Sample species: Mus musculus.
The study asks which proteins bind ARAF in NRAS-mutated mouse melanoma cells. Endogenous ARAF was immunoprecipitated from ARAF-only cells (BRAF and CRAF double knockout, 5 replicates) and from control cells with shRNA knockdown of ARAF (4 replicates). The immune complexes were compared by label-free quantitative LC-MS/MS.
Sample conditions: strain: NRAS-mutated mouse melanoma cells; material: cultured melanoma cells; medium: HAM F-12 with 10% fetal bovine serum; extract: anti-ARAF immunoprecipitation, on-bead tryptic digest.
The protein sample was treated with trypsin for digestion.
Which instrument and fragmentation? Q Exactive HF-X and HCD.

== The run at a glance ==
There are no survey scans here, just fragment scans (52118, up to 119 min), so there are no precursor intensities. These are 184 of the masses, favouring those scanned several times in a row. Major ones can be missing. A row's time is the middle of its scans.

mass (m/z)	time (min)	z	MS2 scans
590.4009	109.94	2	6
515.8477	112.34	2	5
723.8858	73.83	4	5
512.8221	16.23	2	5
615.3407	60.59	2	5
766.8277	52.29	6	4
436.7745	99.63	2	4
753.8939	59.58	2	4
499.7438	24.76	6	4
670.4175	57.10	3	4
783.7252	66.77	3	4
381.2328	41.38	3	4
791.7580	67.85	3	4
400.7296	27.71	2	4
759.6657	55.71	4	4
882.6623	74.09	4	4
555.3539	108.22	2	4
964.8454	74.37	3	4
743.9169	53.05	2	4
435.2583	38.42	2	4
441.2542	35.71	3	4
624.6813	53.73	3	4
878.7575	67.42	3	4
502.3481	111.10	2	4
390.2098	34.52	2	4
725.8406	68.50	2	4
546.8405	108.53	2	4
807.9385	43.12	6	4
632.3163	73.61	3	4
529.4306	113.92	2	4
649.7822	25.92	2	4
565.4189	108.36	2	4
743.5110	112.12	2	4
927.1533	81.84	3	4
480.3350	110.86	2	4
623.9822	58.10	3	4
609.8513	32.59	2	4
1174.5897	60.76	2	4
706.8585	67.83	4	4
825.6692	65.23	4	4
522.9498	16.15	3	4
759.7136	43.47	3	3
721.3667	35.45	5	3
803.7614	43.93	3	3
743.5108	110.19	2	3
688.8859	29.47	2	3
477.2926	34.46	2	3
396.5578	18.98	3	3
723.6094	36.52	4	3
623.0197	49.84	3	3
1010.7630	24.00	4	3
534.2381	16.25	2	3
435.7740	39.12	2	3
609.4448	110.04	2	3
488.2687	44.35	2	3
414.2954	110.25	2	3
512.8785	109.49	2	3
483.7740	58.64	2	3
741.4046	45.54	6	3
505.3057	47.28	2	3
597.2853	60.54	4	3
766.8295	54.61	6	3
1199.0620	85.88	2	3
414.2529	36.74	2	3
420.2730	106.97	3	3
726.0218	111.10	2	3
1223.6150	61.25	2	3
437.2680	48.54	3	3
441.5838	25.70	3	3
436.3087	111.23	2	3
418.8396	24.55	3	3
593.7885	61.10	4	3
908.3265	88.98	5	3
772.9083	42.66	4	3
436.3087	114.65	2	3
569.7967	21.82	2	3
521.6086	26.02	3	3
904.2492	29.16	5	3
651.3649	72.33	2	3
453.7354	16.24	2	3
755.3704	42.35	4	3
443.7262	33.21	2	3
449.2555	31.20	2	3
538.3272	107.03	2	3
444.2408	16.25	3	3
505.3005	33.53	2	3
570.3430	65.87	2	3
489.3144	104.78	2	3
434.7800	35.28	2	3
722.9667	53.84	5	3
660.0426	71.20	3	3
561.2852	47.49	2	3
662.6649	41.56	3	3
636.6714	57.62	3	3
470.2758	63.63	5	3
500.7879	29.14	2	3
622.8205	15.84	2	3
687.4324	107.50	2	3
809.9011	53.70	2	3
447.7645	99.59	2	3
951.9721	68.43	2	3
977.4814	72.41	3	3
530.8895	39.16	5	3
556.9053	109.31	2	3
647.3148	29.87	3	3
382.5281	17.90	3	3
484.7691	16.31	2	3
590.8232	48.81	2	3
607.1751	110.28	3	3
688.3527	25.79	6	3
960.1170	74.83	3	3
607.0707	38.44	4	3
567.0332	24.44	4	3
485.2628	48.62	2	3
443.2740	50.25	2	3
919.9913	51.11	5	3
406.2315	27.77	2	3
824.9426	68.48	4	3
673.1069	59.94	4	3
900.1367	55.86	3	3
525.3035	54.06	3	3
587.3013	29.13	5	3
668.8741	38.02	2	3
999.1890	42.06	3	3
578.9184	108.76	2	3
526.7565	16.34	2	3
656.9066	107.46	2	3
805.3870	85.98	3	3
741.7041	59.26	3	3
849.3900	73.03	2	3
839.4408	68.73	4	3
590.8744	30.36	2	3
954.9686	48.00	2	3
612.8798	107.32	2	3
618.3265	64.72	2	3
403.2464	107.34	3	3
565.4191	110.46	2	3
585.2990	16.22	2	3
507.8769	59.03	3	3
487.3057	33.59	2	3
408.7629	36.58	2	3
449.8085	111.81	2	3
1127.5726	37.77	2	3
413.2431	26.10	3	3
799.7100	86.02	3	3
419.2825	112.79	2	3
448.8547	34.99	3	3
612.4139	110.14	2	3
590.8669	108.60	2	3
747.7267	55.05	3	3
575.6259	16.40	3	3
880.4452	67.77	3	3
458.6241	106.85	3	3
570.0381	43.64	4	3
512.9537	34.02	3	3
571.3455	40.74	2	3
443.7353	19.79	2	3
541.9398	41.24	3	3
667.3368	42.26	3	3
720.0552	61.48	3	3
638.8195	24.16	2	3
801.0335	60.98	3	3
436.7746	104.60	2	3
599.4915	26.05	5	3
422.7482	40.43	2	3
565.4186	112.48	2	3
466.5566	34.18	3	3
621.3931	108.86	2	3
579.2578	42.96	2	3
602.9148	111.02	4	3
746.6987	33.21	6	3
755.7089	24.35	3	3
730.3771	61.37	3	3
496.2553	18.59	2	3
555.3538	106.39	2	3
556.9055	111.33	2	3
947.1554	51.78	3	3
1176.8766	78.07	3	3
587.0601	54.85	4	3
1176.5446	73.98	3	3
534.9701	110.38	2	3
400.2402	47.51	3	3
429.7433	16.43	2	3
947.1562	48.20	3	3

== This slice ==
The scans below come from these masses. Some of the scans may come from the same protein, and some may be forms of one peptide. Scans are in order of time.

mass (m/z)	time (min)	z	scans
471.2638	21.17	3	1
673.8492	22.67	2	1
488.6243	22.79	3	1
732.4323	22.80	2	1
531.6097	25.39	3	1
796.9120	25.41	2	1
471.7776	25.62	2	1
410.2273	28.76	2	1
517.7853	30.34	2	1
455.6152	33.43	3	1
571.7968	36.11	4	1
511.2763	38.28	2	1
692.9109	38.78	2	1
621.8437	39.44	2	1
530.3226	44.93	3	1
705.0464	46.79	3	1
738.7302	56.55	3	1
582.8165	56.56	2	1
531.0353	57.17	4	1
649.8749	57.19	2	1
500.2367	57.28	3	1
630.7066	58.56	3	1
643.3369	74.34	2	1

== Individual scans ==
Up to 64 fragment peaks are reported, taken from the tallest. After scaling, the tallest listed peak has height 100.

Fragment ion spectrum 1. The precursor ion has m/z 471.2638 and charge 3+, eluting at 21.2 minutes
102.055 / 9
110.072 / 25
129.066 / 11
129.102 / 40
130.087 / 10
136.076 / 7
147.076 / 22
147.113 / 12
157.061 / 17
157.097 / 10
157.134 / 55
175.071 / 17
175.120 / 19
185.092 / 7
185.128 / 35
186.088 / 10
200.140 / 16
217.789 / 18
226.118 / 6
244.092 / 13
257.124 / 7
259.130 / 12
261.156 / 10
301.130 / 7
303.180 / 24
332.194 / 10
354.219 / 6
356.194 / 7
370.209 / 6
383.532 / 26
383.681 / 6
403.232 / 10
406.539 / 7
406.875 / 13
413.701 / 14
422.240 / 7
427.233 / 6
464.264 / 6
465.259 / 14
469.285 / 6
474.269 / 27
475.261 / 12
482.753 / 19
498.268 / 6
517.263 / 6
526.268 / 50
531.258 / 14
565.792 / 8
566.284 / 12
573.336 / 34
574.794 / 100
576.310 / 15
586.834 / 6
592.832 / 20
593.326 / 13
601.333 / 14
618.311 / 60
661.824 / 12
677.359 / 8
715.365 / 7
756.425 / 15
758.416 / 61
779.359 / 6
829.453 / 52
Marked peaks: y1 +R (175.120), y5 (475.261), y6 +T (576.310), y7 +T (677.359), y11++ (592.832), a2 (200.140), parent-H2O+++ (465.259), H immonium (110.072)
Candidates:
#1 NLLRTHTTAASAR, 0.90
Protein: Phenylalanine--tRNA ligase alpha subunit (Farsa, Q8C0C7)
Looks chimeric with: IAGQVAAANK [z=2] - y1 (147.113), b2 (185.128), y2 (261.156), y3 (332.194), b4 (370.209), y4 (403.232), y5 (474.269), y6 (573.336), y8 (758.416), y9 (829.453)

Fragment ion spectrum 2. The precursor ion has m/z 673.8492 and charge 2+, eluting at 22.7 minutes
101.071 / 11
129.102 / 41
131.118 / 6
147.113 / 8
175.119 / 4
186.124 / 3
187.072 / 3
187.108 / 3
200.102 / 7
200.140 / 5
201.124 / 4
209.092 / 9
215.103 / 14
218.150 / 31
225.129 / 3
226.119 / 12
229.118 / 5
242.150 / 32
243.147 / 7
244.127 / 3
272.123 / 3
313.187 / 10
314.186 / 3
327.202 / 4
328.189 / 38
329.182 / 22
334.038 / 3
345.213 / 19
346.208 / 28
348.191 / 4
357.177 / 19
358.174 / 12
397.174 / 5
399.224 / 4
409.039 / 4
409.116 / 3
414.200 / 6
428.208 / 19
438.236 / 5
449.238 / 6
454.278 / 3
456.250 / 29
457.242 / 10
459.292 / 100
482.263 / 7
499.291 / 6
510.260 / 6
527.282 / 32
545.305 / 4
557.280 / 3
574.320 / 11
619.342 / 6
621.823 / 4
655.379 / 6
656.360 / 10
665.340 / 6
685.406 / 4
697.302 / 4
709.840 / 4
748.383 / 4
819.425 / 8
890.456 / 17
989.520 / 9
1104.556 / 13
Marked peaks: y1 +K (147.113), y4 +GSG (348.191), y5 +T (449.238), y7 +AV (619.342), y8 +E (748.383), y9 +A (819.425), y10 +A (890.456), y11 +V (989.520), y12 +D (1104.556), b2 +NK (243.147), b3 +D (358.174), b4 +V (457.242), y1-H2O (129.102), y2-H2O (186.124), y2-NH3 (187.108), b2-NH3 (226.119), b5-H2O (510.260), parent-NH3++ (665.340)
Candidates:
#1 NKDVAAEAVTGSGK, 0.99
Protein: ATP-dependent RNA helicase DDX55 (Ddx55, Q6ZPL9)

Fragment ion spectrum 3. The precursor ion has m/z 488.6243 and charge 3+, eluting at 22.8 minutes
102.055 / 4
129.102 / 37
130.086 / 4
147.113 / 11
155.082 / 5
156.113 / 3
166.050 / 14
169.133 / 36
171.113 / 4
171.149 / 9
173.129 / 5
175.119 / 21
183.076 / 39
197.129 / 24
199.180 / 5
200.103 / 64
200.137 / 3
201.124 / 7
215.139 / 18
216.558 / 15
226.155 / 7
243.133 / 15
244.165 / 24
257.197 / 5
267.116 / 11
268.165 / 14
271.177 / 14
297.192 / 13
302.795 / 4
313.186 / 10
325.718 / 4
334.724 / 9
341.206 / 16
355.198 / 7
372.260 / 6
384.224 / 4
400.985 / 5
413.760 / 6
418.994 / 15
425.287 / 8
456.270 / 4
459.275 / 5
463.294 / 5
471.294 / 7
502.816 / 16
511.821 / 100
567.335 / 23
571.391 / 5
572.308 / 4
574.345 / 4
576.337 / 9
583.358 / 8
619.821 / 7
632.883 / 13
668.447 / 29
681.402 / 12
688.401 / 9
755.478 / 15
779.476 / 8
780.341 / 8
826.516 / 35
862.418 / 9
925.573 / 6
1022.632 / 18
Marked peaks: y1 +K (147.113), y2 +P (244.165), y3 +K (372.260), y5 +AK (571.391), y6 +P (668.447), y6++ (334.724), y7 +S (755.478), y8 +A (826.516), y8++ (413.760), y9 +V (925.573), y9++ (463.294), y10 +P (1022.632), y10++ (511.821), y11++ +E (576.337), y12++ +L (632.883), b2 +AQ (200.103), b3 +L (313.186), y1-H2O (129.102), y1-NH3 (130.086), y2-H2O (226.155), y10-H2O++ (502.816), y11-H2O++ (567.335), y13-NH3++ (688.401), b2-NH3 (183.076), internal PV-CO (169.133), internal VA (171.113), internal PV (197.129), internal AK (200.137), internal LE-CO (215.139), internal LE (243.133), internal KK (257.197), internal PVA (268.165), internal PAK (297.192), internal PVAS (355.198), internal SPAK (384.224), internal PAKK (425.287), E immonium (102.055)
Candidates:
#1 AQLEPVASPAKKPK, 0.99
Protein: Plectin (Plec, Q9QXS1)

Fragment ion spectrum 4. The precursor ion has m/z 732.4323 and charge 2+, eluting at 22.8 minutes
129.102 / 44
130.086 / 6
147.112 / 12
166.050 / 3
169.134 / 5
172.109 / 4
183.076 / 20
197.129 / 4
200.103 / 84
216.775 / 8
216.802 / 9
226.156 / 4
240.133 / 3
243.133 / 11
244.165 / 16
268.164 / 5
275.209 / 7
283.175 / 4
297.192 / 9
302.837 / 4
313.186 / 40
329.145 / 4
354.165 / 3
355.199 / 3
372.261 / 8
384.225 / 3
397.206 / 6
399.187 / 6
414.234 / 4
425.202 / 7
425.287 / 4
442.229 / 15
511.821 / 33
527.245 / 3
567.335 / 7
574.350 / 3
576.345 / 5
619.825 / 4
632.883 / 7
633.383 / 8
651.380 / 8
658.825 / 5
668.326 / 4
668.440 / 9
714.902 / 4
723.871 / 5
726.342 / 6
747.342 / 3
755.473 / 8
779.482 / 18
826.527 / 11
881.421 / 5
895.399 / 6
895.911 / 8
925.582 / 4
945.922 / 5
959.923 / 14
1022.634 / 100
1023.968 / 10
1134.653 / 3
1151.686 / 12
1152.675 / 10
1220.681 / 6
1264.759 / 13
Same neutral mass as scan 3, in a different charge state and at about the same time. The peaks in common include scan 3's y3, y6, y7, y9, y10, y10++, y11++ and y12++.
Marked peaks: y1 +K (147.112), y2 +P (244.165), y3 +K (372.261), y6 +PAK (668.440), y7 +S (755.473), y9 +VA (925.582), y10 +P (1022.634), y10++ (511.821), y11 +E (1151.686), y11++ (576.345), y12 +L (1264.759), y12++ (632.883), b2 +AQ (200.103), b3 +L (313.186), b4 +E (442.229), y1-H2O (129.102), y1-NH3 (130.086), y2-H2O (226.156), y11-NH3 (1134.653), y11-H2O++ (567.335), b2-NH3 (183.076), b4-NH3 (425.202), a2 (172.109), a4 (414.234), internal PV-CO (169.134), internal PV (197.129), internal LE (243.133), internal PVA (268.164), internal PAK (297.192), internal PVAS (355.199), internal SPAK (384.225), internal EPVA (397.206), internal PAKK (425.287), y12++ iso1 (633.383)
Candidates:
#1 AQLEPVASPAKKPK, 0.99
Protein: Plectin (Plec, Q9QXS1)

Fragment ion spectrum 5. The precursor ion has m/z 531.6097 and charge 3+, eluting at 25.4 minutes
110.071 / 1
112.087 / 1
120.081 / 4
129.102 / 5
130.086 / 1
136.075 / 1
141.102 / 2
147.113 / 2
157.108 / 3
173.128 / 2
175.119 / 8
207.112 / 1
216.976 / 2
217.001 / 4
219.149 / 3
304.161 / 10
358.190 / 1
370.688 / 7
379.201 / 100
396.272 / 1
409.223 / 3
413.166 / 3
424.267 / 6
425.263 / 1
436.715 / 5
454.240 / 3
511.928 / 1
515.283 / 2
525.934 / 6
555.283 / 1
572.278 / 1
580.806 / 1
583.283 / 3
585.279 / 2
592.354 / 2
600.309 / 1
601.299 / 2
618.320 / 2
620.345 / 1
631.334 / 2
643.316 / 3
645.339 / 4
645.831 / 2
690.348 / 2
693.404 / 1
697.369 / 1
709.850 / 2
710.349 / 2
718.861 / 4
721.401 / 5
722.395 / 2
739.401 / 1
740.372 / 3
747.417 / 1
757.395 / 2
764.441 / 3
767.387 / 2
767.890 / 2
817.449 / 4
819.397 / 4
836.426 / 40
Marked peaks: y1 +R (175.119), y2 +E (304.161), y6 (757.395), y6++ (379.201), y7++ +D (436.715), y10++ +PAE (585.279), y12++ +PL (690.348), y13++ +G (718.861), b4 (424.267), b6 +PA (592.354), b7 +E (721.401), b8 +D (836.426), b12++ (645.339), b13++ +E (709.850), y1-H2O (157.108), y4-NH3 (572.278), y5-NH3 (643.316), y6-NH3 (740.372), y6-NH3++ (370.688), y13-NH3++ (710.349), b8-NH3 (819.397), a4 (396.272), a7 (693.404), parent-NH3+++ (525.934), internal PAED (413.166), internal PARE (454.240), internal PAREE (583.283), R-NH3 immonium (112.087)
Candidates:
#1 RGPLPAEDPAREER, 0.99
Protein: Plectin (Plec, Q9QXS1)

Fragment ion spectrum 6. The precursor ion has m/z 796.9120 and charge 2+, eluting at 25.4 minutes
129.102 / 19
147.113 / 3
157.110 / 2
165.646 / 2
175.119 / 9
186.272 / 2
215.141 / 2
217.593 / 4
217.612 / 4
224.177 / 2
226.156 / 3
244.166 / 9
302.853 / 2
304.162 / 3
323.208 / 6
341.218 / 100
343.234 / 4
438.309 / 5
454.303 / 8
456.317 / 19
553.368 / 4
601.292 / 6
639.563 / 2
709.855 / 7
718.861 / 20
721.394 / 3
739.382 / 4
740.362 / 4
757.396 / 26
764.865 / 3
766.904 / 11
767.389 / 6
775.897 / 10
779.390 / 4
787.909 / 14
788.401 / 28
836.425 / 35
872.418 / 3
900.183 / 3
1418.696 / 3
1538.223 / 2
The same neutral mass as scan 5, at another charge and at about the same time. The peaks in common include that scan's b7, b8, b13++, y1, y2, y6 and y13++.
Marked peaks: y1 +R (175.119), y2 +E (304.162), y6 (757.396), y7 +D (872.418), y13++ (718.861), b7 (721.394), b8 +D (836.425), b13 (1418.696), b13++ (709.855), y1-H2O (157.110), y6-H2O (739.382), y6-NH3 (740.362), parent-H2O++ (787.909), parent-NH3++ (788.401)
Candidates:
#1 RGPLPAEDPAREER, 0.90
Protein: Plectin (Plec, Q9QXS1)

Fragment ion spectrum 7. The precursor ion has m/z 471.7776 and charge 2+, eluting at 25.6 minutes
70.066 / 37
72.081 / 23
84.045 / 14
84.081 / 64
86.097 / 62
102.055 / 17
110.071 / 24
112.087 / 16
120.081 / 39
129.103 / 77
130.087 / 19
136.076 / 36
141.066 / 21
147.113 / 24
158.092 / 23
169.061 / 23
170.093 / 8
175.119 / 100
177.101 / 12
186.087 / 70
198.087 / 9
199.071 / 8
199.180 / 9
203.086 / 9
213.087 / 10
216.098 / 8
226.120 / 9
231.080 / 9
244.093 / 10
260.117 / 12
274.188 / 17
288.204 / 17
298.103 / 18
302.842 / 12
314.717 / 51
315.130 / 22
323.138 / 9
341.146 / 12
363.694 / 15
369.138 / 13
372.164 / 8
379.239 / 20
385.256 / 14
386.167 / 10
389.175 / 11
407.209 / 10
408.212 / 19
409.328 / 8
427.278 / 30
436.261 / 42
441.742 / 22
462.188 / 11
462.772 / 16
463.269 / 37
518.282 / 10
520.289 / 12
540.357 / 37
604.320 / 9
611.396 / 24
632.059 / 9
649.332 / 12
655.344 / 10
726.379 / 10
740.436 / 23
Marked peaks: y1 +R (175.119), y2 +L (288.204), y5++ +ALR (314.717), y6++ +E (379.239), y7++ +N (436.261), b2 +AN (186.087), b3 +E (315.130), b4 +A (386.167), y3-NH3 (427.278), y4-NH3 (540.357), y5-NH3 (611.396), y6-NH3 (740.436), b2-NH3 (169.061), b3-NH3 (298.103), b4-NH3 (369.138), a2 (158.092), parent-H2O++ (462.772), parent-NH3++ (463.269), internal NE-CO (216.098), internal NE (244.093), E-H2O immonium (84.045), L/I immonium (86.097), E immonium (102.055), R-NH3 immonium (112.087)
Candidates:
#1 ANEALRLR, 0.98
Protein: Plectin (Plec, Q9QXS1)

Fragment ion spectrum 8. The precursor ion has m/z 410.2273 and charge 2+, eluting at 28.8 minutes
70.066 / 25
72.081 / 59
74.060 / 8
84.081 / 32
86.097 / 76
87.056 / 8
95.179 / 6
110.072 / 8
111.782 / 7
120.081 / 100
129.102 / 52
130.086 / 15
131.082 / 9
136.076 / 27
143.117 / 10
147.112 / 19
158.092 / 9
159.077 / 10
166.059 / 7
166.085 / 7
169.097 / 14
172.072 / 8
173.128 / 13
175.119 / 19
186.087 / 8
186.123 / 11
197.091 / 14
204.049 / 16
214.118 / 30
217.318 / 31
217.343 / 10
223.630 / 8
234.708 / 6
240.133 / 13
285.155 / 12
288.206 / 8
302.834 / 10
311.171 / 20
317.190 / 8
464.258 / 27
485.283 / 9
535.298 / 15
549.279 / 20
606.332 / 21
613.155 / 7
Marked peaks: y1 +R (175.119), y3 +AA (317.190), y4 +F (464.258), y5 +A (535.298), y6 +A (606.332), b2 +VN (214.118), b3 +A (285.155), y1-NH3 (158.092), b2-NH3 (197.091), a2 (186.123), V immonium (72.081), N immonium (87.056), F immonium (120.081)
Candidates:
#1 VNAAFAAR, 0.99
Protein: Protein KRI1 homolog (Kri1, Q8VDQ9)

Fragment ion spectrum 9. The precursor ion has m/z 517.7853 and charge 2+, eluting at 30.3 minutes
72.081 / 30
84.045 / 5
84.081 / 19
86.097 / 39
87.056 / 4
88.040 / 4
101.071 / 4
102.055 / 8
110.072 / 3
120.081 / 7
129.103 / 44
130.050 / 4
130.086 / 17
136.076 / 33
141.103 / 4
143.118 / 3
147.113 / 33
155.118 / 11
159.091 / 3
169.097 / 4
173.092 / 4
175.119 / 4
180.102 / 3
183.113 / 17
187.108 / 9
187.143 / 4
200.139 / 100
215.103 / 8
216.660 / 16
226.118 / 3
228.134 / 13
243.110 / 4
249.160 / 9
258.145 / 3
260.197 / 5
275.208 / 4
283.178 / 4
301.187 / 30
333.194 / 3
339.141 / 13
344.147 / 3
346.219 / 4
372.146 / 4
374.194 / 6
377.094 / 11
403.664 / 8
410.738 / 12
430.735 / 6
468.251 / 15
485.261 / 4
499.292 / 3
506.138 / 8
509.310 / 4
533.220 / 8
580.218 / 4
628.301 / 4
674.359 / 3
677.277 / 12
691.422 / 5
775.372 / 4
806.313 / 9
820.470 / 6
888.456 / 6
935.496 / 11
Marked peaks: y1 +K (147.113), y2 +L (260.197), y5 +QRF (691.422), y5++ (346.219), y6 +E (820.470), y6++ (410.738), y7 +D (935.496), y7++ (468.251), b2 +VD (215.103), b3 +E (344.147), b5 +QR (628.301), b6 +F (775.372), b7 +L (888.456), y1-H2O (129.103), y1-NH3 (130.086), a2 (187.108), V immonium (72.081), E-H2O immonium (84.045), K-NH3 immonium (84.081), L/I immonium (86.097), D immonium (88.040), Q immonium (101.071), E immonium (102.055), F immonium (120.081)
Candidates:
#1 VDEQRFLK, 0.99
Protein: Gem (Nuclear organelle) associated protein 4 (Gemin4, Q6P6L6)

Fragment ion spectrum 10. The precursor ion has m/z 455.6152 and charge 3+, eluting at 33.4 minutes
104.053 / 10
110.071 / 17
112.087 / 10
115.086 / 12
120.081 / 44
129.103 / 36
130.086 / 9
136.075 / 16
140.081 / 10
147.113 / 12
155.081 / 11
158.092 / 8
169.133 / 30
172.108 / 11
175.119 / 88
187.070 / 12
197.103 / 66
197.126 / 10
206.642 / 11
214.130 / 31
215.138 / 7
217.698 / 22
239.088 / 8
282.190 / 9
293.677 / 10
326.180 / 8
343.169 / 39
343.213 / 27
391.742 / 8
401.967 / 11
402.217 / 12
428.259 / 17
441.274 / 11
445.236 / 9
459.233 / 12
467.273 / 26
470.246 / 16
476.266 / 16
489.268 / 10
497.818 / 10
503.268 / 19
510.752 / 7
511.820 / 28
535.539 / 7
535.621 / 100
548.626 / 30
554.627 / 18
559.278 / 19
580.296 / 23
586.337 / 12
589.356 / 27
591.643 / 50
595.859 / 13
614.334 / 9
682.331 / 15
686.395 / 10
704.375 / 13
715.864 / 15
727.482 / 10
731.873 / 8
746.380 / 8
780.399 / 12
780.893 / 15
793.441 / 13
Marked peaks: y1 +R (175.119), y3 +PA (343.213), y3++ (172.108), y6 +MVI (686.395), b3++ +VRR (206.642), b9++ (511.820), b11++ +PA (595.859), y1-NH3 (158.092), y3-NH3 (326.180), b2-NH3++ (120.081), b7-NH3 (793.441), M immonium (104.053), R-NH3 immonium (112.087)
Candidates:
#1 VRRPVAMVIPAR, 0.90
Protein: Plectin (Plec, Q9QXS1)

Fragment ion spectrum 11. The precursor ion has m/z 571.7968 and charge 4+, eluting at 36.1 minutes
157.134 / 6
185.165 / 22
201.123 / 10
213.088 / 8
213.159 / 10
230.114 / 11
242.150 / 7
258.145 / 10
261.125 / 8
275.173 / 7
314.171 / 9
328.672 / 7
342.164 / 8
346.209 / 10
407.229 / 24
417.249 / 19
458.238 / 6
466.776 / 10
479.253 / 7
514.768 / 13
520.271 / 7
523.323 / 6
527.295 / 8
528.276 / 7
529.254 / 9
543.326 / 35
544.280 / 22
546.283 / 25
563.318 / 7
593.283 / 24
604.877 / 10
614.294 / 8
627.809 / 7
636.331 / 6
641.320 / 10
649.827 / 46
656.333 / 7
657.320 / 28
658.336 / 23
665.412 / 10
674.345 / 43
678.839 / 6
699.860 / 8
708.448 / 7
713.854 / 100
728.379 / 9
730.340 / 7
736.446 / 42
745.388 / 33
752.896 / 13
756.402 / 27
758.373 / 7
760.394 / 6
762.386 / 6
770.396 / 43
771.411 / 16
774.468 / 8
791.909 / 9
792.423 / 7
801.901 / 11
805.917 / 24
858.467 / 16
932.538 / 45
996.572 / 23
Marked peaks: y2 +QK (275.173), y3 +A (346.209), y4 +A (417.249), y5 +E (546.283), y6 +Q (674.345), y7 +A (745.388), y8 +L (858.467), y14++ (771.411), b5 (614.294), b9++ (529.254), b10++ +Q (593.283), b11++ +L (649.827), b12++ +Q (713.854), b13++ +L (770.396), b14++ +A (805.917), y2-NH3 (258.145), y5-H2O (528.276), y6-H2O (656.333), y6-NH3 (657.320), y6-H2O++ (328.672), b11-NH3++ (641.320), internal QL (242.150)
Candidates:
#1 ERAEQESARQLQLAQEAAQK, 0.99
Protein: Plectin (Plec, Q9QXS1)

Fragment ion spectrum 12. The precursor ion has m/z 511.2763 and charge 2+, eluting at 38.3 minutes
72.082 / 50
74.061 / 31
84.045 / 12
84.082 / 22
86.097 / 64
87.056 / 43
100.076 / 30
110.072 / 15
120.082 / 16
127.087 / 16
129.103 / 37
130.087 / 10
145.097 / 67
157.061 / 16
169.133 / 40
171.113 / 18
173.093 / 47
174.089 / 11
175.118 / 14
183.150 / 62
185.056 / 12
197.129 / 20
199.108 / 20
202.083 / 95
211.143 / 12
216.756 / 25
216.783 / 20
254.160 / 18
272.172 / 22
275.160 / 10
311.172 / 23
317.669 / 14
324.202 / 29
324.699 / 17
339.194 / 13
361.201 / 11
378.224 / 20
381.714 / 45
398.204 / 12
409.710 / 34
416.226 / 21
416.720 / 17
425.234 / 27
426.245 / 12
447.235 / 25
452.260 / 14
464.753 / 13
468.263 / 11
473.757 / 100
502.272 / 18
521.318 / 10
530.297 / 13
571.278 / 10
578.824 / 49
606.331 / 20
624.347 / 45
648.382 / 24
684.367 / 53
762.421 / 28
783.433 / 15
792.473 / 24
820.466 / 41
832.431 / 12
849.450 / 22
Marked peaks: y1 +R (175.118), y2 +P (272.172), y4 +SG (416.226), b6 (606.331), y2-H2O (254.160), parent-H2O++ (502.272), V immonium (72.082), Q-NH3 immonium (84.045)
Candidates:
#1 SPVQPPSGPR, 0.45
Protein: Uncharacterized protein (Gm9905, Q8BJU4), if the peptide is right

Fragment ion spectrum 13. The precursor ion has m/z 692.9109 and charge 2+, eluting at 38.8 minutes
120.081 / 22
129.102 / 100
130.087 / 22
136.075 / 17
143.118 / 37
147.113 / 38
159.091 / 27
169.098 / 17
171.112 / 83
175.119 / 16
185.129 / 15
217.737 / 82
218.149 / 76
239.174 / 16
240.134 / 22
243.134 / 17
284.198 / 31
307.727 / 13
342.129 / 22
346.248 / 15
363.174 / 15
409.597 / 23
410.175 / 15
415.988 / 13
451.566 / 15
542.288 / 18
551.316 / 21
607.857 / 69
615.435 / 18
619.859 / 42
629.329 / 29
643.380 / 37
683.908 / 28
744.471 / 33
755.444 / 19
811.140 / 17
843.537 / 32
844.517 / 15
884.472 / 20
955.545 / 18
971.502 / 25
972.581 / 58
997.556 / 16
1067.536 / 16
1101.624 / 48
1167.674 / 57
Marked peaks: y1 +K (147.113), y2 +A (218.149), y3 +K (346.248), y5 +RL (615.435), y6 +E (744.471), y7 +V (843.537), y8 +E (972.581), y9 +E (1101.624), y9++ (551.316), y10++ +L (607.857), y11++ +A (643.380), b2 +VA (171.112), b3 +L (284.198), b5 +EE (542.288), b10 (1167.674), b11++ +A (619.859), y1-H2O (129.102), y1-NH3 (130.087), y8-NH3 (955.545), a2 (143.118), parent-H2O++ (683.908), internal AL (185.129), internal LE (243.134)
Candidates:
#1 VALEEVERLKAK, 0.99
Protein: Plectin (Plec, Q9QXS1)

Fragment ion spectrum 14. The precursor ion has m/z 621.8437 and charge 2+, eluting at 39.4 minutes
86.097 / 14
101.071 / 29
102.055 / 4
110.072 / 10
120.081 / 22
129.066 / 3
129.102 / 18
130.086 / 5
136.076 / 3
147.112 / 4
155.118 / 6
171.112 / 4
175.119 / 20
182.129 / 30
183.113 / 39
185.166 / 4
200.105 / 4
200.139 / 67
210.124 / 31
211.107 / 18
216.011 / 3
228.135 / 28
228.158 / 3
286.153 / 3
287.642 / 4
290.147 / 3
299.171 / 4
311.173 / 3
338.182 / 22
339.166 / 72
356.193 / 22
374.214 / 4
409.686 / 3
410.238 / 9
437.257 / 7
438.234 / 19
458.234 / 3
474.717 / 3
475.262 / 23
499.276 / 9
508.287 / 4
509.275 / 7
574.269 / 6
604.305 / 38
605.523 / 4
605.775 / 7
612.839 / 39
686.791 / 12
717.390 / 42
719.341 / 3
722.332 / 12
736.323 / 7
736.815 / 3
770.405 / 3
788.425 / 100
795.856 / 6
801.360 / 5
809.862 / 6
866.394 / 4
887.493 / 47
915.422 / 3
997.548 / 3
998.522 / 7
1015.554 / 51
Marked peaks: y1 +R (175.119), y3 +AQ (374.214), y4 +T (475.262), y5 +E (604.305), y6 +L (717.390), y7 +A (788.425), y8 +V (887.493), y9 +Q (1015.554), b2 +QV (228.135), b3 +Q (356.193), y2-NH3 (286.153), y4-NH3 (458.234), y9-H2O (997.548), y9-NH3 (998.522), y9-H2O++ (499.276), b2-H2O (210.124), b2-NH3 (211.107), b3-H2O (338.182), b3-NH3 (339.166), b4-NH3 (438.234), b5-NH3 (509.275), a1 (101.071), a2 (200.139), parent-H2O++ (612.839), internal VA (171.112), internal QVA (299.171), L/I immonium (86.097), E immonium (102.055)
Candidates:
#1 QVQVALETAQR, 0.99
Protein: Plectin (Plec, Q9QXS1)

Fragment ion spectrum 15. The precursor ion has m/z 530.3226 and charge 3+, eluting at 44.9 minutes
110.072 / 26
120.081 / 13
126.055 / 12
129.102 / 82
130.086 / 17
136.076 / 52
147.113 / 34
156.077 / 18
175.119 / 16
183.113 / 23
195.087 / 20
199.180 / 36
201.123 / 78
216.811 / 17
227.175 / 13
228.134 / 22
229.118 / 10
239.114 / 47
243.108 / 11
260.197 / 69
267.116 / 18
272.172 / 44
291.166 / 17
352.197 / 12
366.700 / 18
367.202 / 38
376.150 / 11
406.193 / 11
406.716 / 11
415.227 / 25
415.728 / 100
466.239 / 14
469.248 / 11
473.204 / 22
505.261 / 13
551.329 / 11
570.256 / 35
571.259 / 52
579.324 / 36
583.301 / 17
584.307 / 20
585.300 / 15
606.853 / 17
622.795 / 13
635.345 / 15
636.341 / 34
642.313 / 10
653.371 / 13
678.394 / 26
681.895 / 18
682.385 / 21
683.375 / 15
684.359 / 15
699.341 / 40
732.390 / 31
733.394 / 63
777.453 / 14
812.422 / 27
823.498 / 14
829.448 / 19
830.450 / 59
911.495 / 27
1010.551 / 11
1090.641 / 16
Marked peaks: y1 +H (156.077), y4 +GQK (469.248), y6 +AL (653.371), y10 (1090.641), y13++ +GSK (681.895), b2 +IL (227.175), b8 (823.498), y6-NH3 (636.341), a2 (199.180), H immonium (110.072)
Candidates:
#1 ILGSKPLNIALGQKH, 0.90
Protein: Polyadenylate-binding protein 5 (Pabpc4l, G5E8X2)

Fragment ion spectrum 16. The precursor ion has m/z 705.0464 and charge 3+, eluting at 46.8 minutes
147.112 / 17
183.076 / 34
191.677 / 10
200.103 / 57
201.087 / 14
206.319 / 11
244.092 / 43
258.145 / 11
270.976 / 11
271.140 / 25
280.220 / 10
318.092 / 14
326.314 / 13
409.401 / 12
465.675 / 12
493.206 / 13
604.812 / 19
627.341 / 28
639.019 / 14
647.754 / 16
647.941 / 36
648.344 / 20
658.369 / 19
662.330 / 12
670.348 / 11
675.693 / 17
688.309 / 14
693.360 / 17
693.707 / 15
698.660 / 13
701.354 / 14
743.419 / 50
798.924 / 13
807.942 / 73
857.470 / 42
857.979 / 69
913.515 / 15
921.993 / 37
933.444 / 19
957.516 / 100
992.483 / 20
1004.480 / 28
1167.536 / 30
Marked peaks: y1 +K (147.112), y13++ (658.369), y15++ +GL (743.419), y16++ +E (807.942), y17++ +V (857.470), y18++ +E (921.993), y19++ +A (957.516), b2 +AQ (200.103), b3 +A (271.140), y2-H2O (258.145), y16-H2O++ (798.924), b2-NH3 (183.076), internal AE (201.087), y17++ iso1 (857.979)
Candidates:
#1 AQAEVEGLGKGVARLSAEAEK, 0.90
Protein: Plectin (Plec, Q9QXS1)

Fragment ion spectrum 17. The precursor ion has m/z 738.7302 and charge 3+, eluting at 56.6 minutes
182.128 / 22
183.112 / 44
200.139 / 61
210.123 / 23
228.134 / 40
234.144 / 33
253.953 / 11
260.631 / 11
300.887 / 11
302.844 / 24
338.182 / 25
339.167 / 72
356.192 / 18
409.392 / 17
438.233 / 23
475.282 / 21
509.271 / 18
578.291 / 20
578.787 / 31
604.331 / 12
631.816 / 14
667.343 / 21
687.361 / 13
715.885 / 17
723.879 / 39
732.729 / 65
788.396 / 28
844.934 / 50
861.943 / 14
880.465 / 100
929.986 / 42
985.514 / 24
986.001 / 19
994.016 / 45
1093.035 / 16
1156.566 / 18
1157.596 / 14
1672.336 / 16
Marked peaks: y2 +SK (234.144), y4 +LQ (475.282), y5 +E (604.331), y13++ (723.879), y14++ +E (788.396), y15++ +L (844.934), y16++ +A (880.465), y17++ +V (929.986), y18++ +Q (994.016), b2 +QV (228.134), b3 +Q (356.192), y18-NH3++ (985.514), b2-H2O (210.123), b3-H2O (338.182), b3-NH3 (339.167), b4-NH3 (438.233), b5-NH3 (509.271), b16-NH3++ (861.943), a2 (200.139), parent-H2O+++ (732.729)
Candidates:
#1 QVQVALETAQRSAEVELQSK, 0.90
Protein: Plectin (Plec, Q9QXS1)

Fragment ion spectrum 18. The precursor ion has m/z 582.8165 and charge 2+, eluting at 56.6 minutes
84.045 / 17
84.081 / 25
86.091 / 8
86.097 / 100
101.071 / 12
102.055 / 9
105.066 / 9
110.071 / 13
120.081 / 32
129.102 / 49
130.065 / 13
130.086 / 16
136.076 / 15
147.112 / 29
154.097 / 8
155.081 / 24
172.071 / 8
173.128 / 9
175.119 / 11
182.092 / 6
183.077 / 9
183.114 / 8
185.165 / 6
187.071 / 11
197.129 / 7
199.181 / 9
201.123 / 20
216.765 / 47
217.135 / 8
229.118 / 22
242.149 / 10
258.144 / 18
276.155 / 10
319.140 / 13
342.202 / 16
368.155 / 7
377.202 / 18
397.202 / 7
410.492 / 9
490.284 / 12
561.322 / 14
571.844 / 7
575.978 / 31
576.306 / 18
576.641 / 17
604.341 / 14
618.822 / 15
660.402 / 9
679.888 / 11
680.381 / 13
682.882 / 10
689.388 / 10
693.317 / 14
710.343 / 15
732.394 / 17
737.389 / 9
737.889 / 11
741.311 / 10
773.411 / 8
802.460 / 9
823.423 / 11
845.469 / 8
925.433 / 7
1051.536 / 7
Marked peaks: y1 +K (147.112), y3 +SY (397.202), y6 +QAN (710.343), y7 +L (823.423), y9 +DL (1051.536), b2 +LD (229.118), b3 +L (342.202), y1-H2O (129.102), y1-NH3 (130.086), y6-NH3 (693.317), a2 (201.123), Q-NH3 immonium (84.045), K-NH3 immonium (84.081), L/I immonium (86.097), Q immonium (101.071), Y immonium (136.076)
Candidates:
#1 LDLLQANSYK, 0.99
Protein: Nostrin (Nostrin, Q6WKZ7)
Looks chimeric with: QAADSERLALQALTEK [z=3] - y2 (276.155), y3 (377.202), y4 (490.284), y5 (561.322), y7 (802.460)

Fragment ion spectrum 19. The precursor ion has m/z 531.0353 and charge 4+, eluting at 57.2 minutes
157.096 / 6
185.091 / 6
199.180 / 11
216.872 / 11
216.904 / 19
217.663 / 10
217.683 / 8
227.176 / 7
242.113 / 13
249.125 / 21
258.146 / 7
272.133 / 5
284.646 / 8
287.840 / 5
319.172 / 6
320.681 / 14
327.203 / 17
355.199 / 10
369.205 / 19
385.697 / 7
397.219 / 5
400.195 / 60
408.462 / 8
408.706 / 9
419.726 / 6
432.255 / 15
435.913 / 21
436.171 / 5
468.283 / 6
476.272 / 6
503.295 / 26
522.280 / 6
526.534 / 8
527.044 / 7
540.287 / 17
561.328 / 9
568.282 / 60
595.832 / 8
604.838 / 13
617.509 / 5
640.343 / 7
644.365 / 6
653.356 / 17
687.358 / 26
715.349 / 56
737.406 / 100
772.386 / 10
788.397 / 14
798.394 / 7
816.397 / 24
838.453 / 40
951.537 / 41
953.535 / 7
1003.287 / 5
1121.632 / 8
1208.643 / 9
Marked peaks: y3 +GSR (319.172), y4 +L (432.255), y5 +A (503.295), y6 +H (640.343), y6++ (320.681), y7 +P (737.406), y7++ (369.205), y8 +T (838.453), y8++ (419.726), y9 +L (951.537), y9++ (476.272), y11 +GI (1121.632), y11++ (561.328), y12++ +S (604.838), y13++ +P (653.356), y13+++ (435.913), b2 +RD (272.133), b3 +Q (400.195), b4++ +P (249.125), b5 +A (568.282), b5++ (284.646), b6 +F (715.349), b7 +T (816.397), b7++ (408.706), b15+++ (540.287), y12-H2O++ (595.832), y13-H2O++ (644.365), b7-H2O (798.394), a6 (687.358), a7 (788.397), parent-H2O++++ (526.534), internal PS-CO (157.096), internal PS (185.091), internal IL-CO (199.180), internal IL (227.176), internal PSG (242.113), internal SGI (258.146), internal PSGI (355.199), internal PSGIL (468.283)
Candidates:
#1 RDQPAFTPSGILTPHALGSR, 0.99
Protein: 5'-3' exoribonuclease 2 (Xrn2, Q9DBR1)

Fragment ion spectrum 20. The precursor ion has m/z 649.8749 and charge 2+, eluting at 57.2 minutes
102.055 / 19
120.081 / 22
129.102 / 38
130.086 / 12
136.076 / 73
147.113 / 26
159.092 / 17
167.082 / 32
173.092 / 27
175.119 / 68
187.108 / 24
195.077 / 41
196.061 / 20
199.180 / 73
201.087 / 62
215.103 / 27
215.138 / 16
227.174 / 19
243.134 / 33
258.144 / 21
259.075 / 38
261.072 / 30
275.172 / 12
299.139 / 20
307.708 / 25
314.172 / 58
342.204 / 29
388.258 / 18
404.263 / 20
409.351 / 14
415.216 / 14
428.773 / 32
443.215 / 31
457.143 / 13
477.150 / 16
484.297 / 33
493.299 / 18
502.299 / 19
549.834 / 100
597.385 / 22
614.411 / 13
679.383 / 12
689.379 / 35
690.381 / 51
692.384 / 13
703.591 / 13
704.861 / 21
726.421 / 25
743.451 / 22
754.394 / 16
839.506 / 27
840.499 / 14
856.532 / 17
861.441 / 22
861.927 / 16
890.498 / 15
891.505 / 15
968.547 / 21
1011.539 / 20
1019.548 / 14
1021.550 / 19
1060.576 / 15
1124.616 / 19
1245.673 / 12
Marked peaks: y1 +R (175.119), y5 (614.411), y5++ (307.708), y6 +E (743.451), y7 +L (856.532), y7++ (428.773), y8++ +E (493.299), y9++ +L (549.834), b2 +AE (201.087), b3 +L (314.172), b4 +E (443.215), b9 (1011.539), b10 +I (1124.616), y4-NH3 (484.297), y5-NH3 (597.385), y6-NH3 (726.421), y7-NH3 (839.506), y8-NH3 (968.547), a2 (173.092), a4 (415.216), E immonium (102.055)
Candidates:
#1 AELELELGRIR, 0.99
Protein: Plectin (Plec, Q9QXS1)

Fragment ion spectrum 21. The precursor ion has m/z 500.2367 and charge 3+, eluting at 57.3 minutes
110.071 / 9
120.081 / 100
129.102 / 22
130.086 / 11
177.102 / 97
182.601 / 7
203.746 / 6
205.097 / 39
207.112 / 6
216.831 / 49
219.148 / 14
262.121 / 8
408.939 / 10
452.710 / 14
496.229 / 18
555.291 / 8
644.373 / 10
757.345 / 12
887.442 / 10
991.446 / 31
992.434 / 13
Marked peaks: y5 (555.291), y7 +DS (757.345), y8++ +F (452.710), y9 +S (991.446), y9++ (496.229), b2 +GF (205.097), b3 +G (262.121), y1-H2O (129.102), y1-NH3 (130.086), a2 (177.102), H immonium (110.071), F immonium (120.081)
Candidates:
#1 GFGFVSFDSHEAAK, 0.90
Protein: Polyadenylate-binding protein 5 (Pabpc4l, G5E8X2)

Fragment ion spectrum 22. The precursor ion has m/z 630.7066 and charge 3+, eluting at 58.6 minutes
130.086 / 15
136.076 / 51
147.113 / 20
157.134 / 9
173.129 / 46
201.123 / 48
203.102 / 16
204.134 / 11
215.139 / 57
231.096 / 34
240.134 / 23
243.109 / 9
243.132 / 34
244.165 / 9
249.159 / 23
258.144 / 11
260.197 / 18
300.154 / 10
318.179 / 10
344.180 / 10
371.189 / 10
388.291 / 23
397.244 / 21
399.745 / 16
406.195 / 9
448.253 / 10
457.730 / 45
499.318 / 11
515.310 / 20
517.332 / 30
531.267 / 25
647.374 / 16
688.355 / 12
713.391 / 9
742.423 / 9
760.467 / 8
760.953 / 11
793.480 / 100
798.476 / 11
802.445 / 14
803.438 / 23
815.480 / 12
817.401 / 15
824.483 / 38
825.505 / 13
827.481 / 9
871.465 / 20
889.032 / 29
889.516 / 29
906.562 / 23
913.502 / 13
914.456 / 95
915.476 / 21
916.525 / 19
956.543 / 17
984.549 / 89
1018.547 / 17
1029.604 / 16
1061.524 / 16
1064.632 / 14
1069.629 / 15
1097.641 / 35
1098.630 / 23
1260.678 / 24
Marked peaks: y1 +K (147.113), y2 +L (260.197), y3 +K (388.291), y4 +E (517.332), y6 +YL (793.480), y6++ (397.244), y7 +I (906.562), y9 +SA (1064.632), y13++ (760.467), y14++ +Q (824.483), y15++ +E (889.032), b2 +LE (243.132), b3 +Q (371.189), b6 +VRS (713.391), b8 +LS (913.502), b9 +A (984.549), b10 +I (1097.641), b11 +Y (1260.678), y1-NH3 (130.086), y4-H2O (499.318), y14-H2O++ (815.480), b8-H2O++ (448.253), a2 (215.139), a10 (1069.629), internal SL-CO (173.129), internal SL (201.123), internal EK-H2O (240.134), internal EK (258.144), internal YLE (406.195), Y immonium (136.076)
Candidates:
#1 LEQVRSLSAIYLEKLK, 0.99
Protein: Plectin (Plec, Q9QXS1)

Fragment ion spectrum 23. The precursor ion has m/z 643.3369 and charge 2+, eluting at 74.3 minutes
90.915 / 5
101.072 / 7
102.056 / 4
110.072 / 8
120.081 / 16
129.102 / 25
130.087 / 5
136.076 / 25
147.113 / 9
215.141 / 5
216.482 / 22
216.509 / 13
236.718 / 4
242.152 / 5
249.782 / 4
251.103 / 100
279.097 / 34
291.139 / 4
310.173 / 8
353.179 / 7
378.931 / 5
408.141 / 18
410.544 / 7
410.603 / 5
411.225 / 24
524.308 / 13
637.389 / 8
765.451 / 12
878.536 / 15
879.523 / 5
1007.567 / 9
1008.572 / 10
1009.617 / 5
Marked peaks: y1 +K (147.113), y2 +Y (310.173), y3 +T (411.225), y4 +I (524.308), y5 +L (637.389), y6 +Q (765.451), y7 +L (878.536), y8 +E (1007.567), b2 +DY (279.097), b3 +E (408.141), y1-H2O (129.102), y1-NH3 (130.087), a2 (251.103), internal IT (215.141), internal LQ (242.152), Q immonium (101.072), E immonium (102.056), Y immonium (136.076), y8 iso1 (1008.572)
Candidates:
#1 DYELQLITYK, 0.99
Protein: Plectin (Plec, Q9QXS1)

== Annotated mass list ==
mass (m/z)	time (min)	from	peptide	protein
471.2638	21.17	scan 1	NLLRTHTTAASAR	Farsa
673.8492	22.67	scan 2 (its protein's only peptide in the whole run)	NKDVAAEAVTGSGK	Ddx55 (rests on one peptide)
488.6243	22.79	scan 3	AQLEPVASPAKKPK	Plec
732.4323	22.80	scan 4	AQLEPVASPAKKPK	Plec
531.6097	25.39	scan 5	RGPLPAEDPAREER	Plec
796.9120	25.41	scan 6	RGPLPAEDPAREER	Plec
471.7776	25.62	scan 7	ANEALRLR	Plec
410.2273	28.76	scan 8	VNAAFAAR	Kri1
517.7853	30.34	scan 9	VDEQRFLK	Gemin4
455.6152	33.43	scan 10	VRRPVAMVIPAR	Plec
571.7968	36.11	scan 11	ERAEQESARQLQLAQEAAQK	Plec
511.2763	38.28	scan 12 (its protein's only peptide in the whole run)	SPVQPPSGPR (only a guess)	Uncharacterized protein (Q8BJU4), if the peptide is right (rests on one peptide)
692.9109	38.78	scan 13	VALEEVERLKAK	Plec
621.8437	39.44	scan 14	QVQVALETAQR	Plec
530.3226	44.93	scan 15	ILGSKPLNIALGQKH	Pabpc4l
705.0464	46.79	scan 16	AQAEVEGLGKGVARLSAEAEK	Plec
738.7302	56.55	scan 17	QVQVALETAQRSAEVELQSK	Plec
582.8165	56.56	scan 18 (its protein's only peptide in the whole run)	LDLLQANSYK	Nostrin (rests on one peptide)
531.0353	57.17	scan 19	RDQPAFTPSGILTPHALGSR	Xrn2
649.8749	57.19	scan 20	AELELELGRIR	Plec
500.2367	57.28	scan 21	GFGFVSFDSHEAAK	Pabpc4l
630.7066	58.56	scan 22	LEQVRSLSAIYLEKLK	Plec
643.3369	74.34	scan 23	DYELQLITYK	Plec

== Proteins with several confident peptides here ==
- Scans 3, 4, 5, 6, 7, 10, 11, 13, 14, 16, 17, 20, 22 and 23: 12 peptides of Plectin (Plec, Q9QXS1). These scans cover residues 100-111, 130-143, 1174-1194, 1219-1234, 1426-1449, 1707-1726, 1783-1790, 2087-2097, 2151-2162 and 2171-2190 of its 4691 residues.
- Scans 15 and 21: 2 peptides of Polyadenylate-binding protein 5 (Pabpc4l, G5E8X2). These scans cover residues 231-244 and 356-370 of its 370 residues.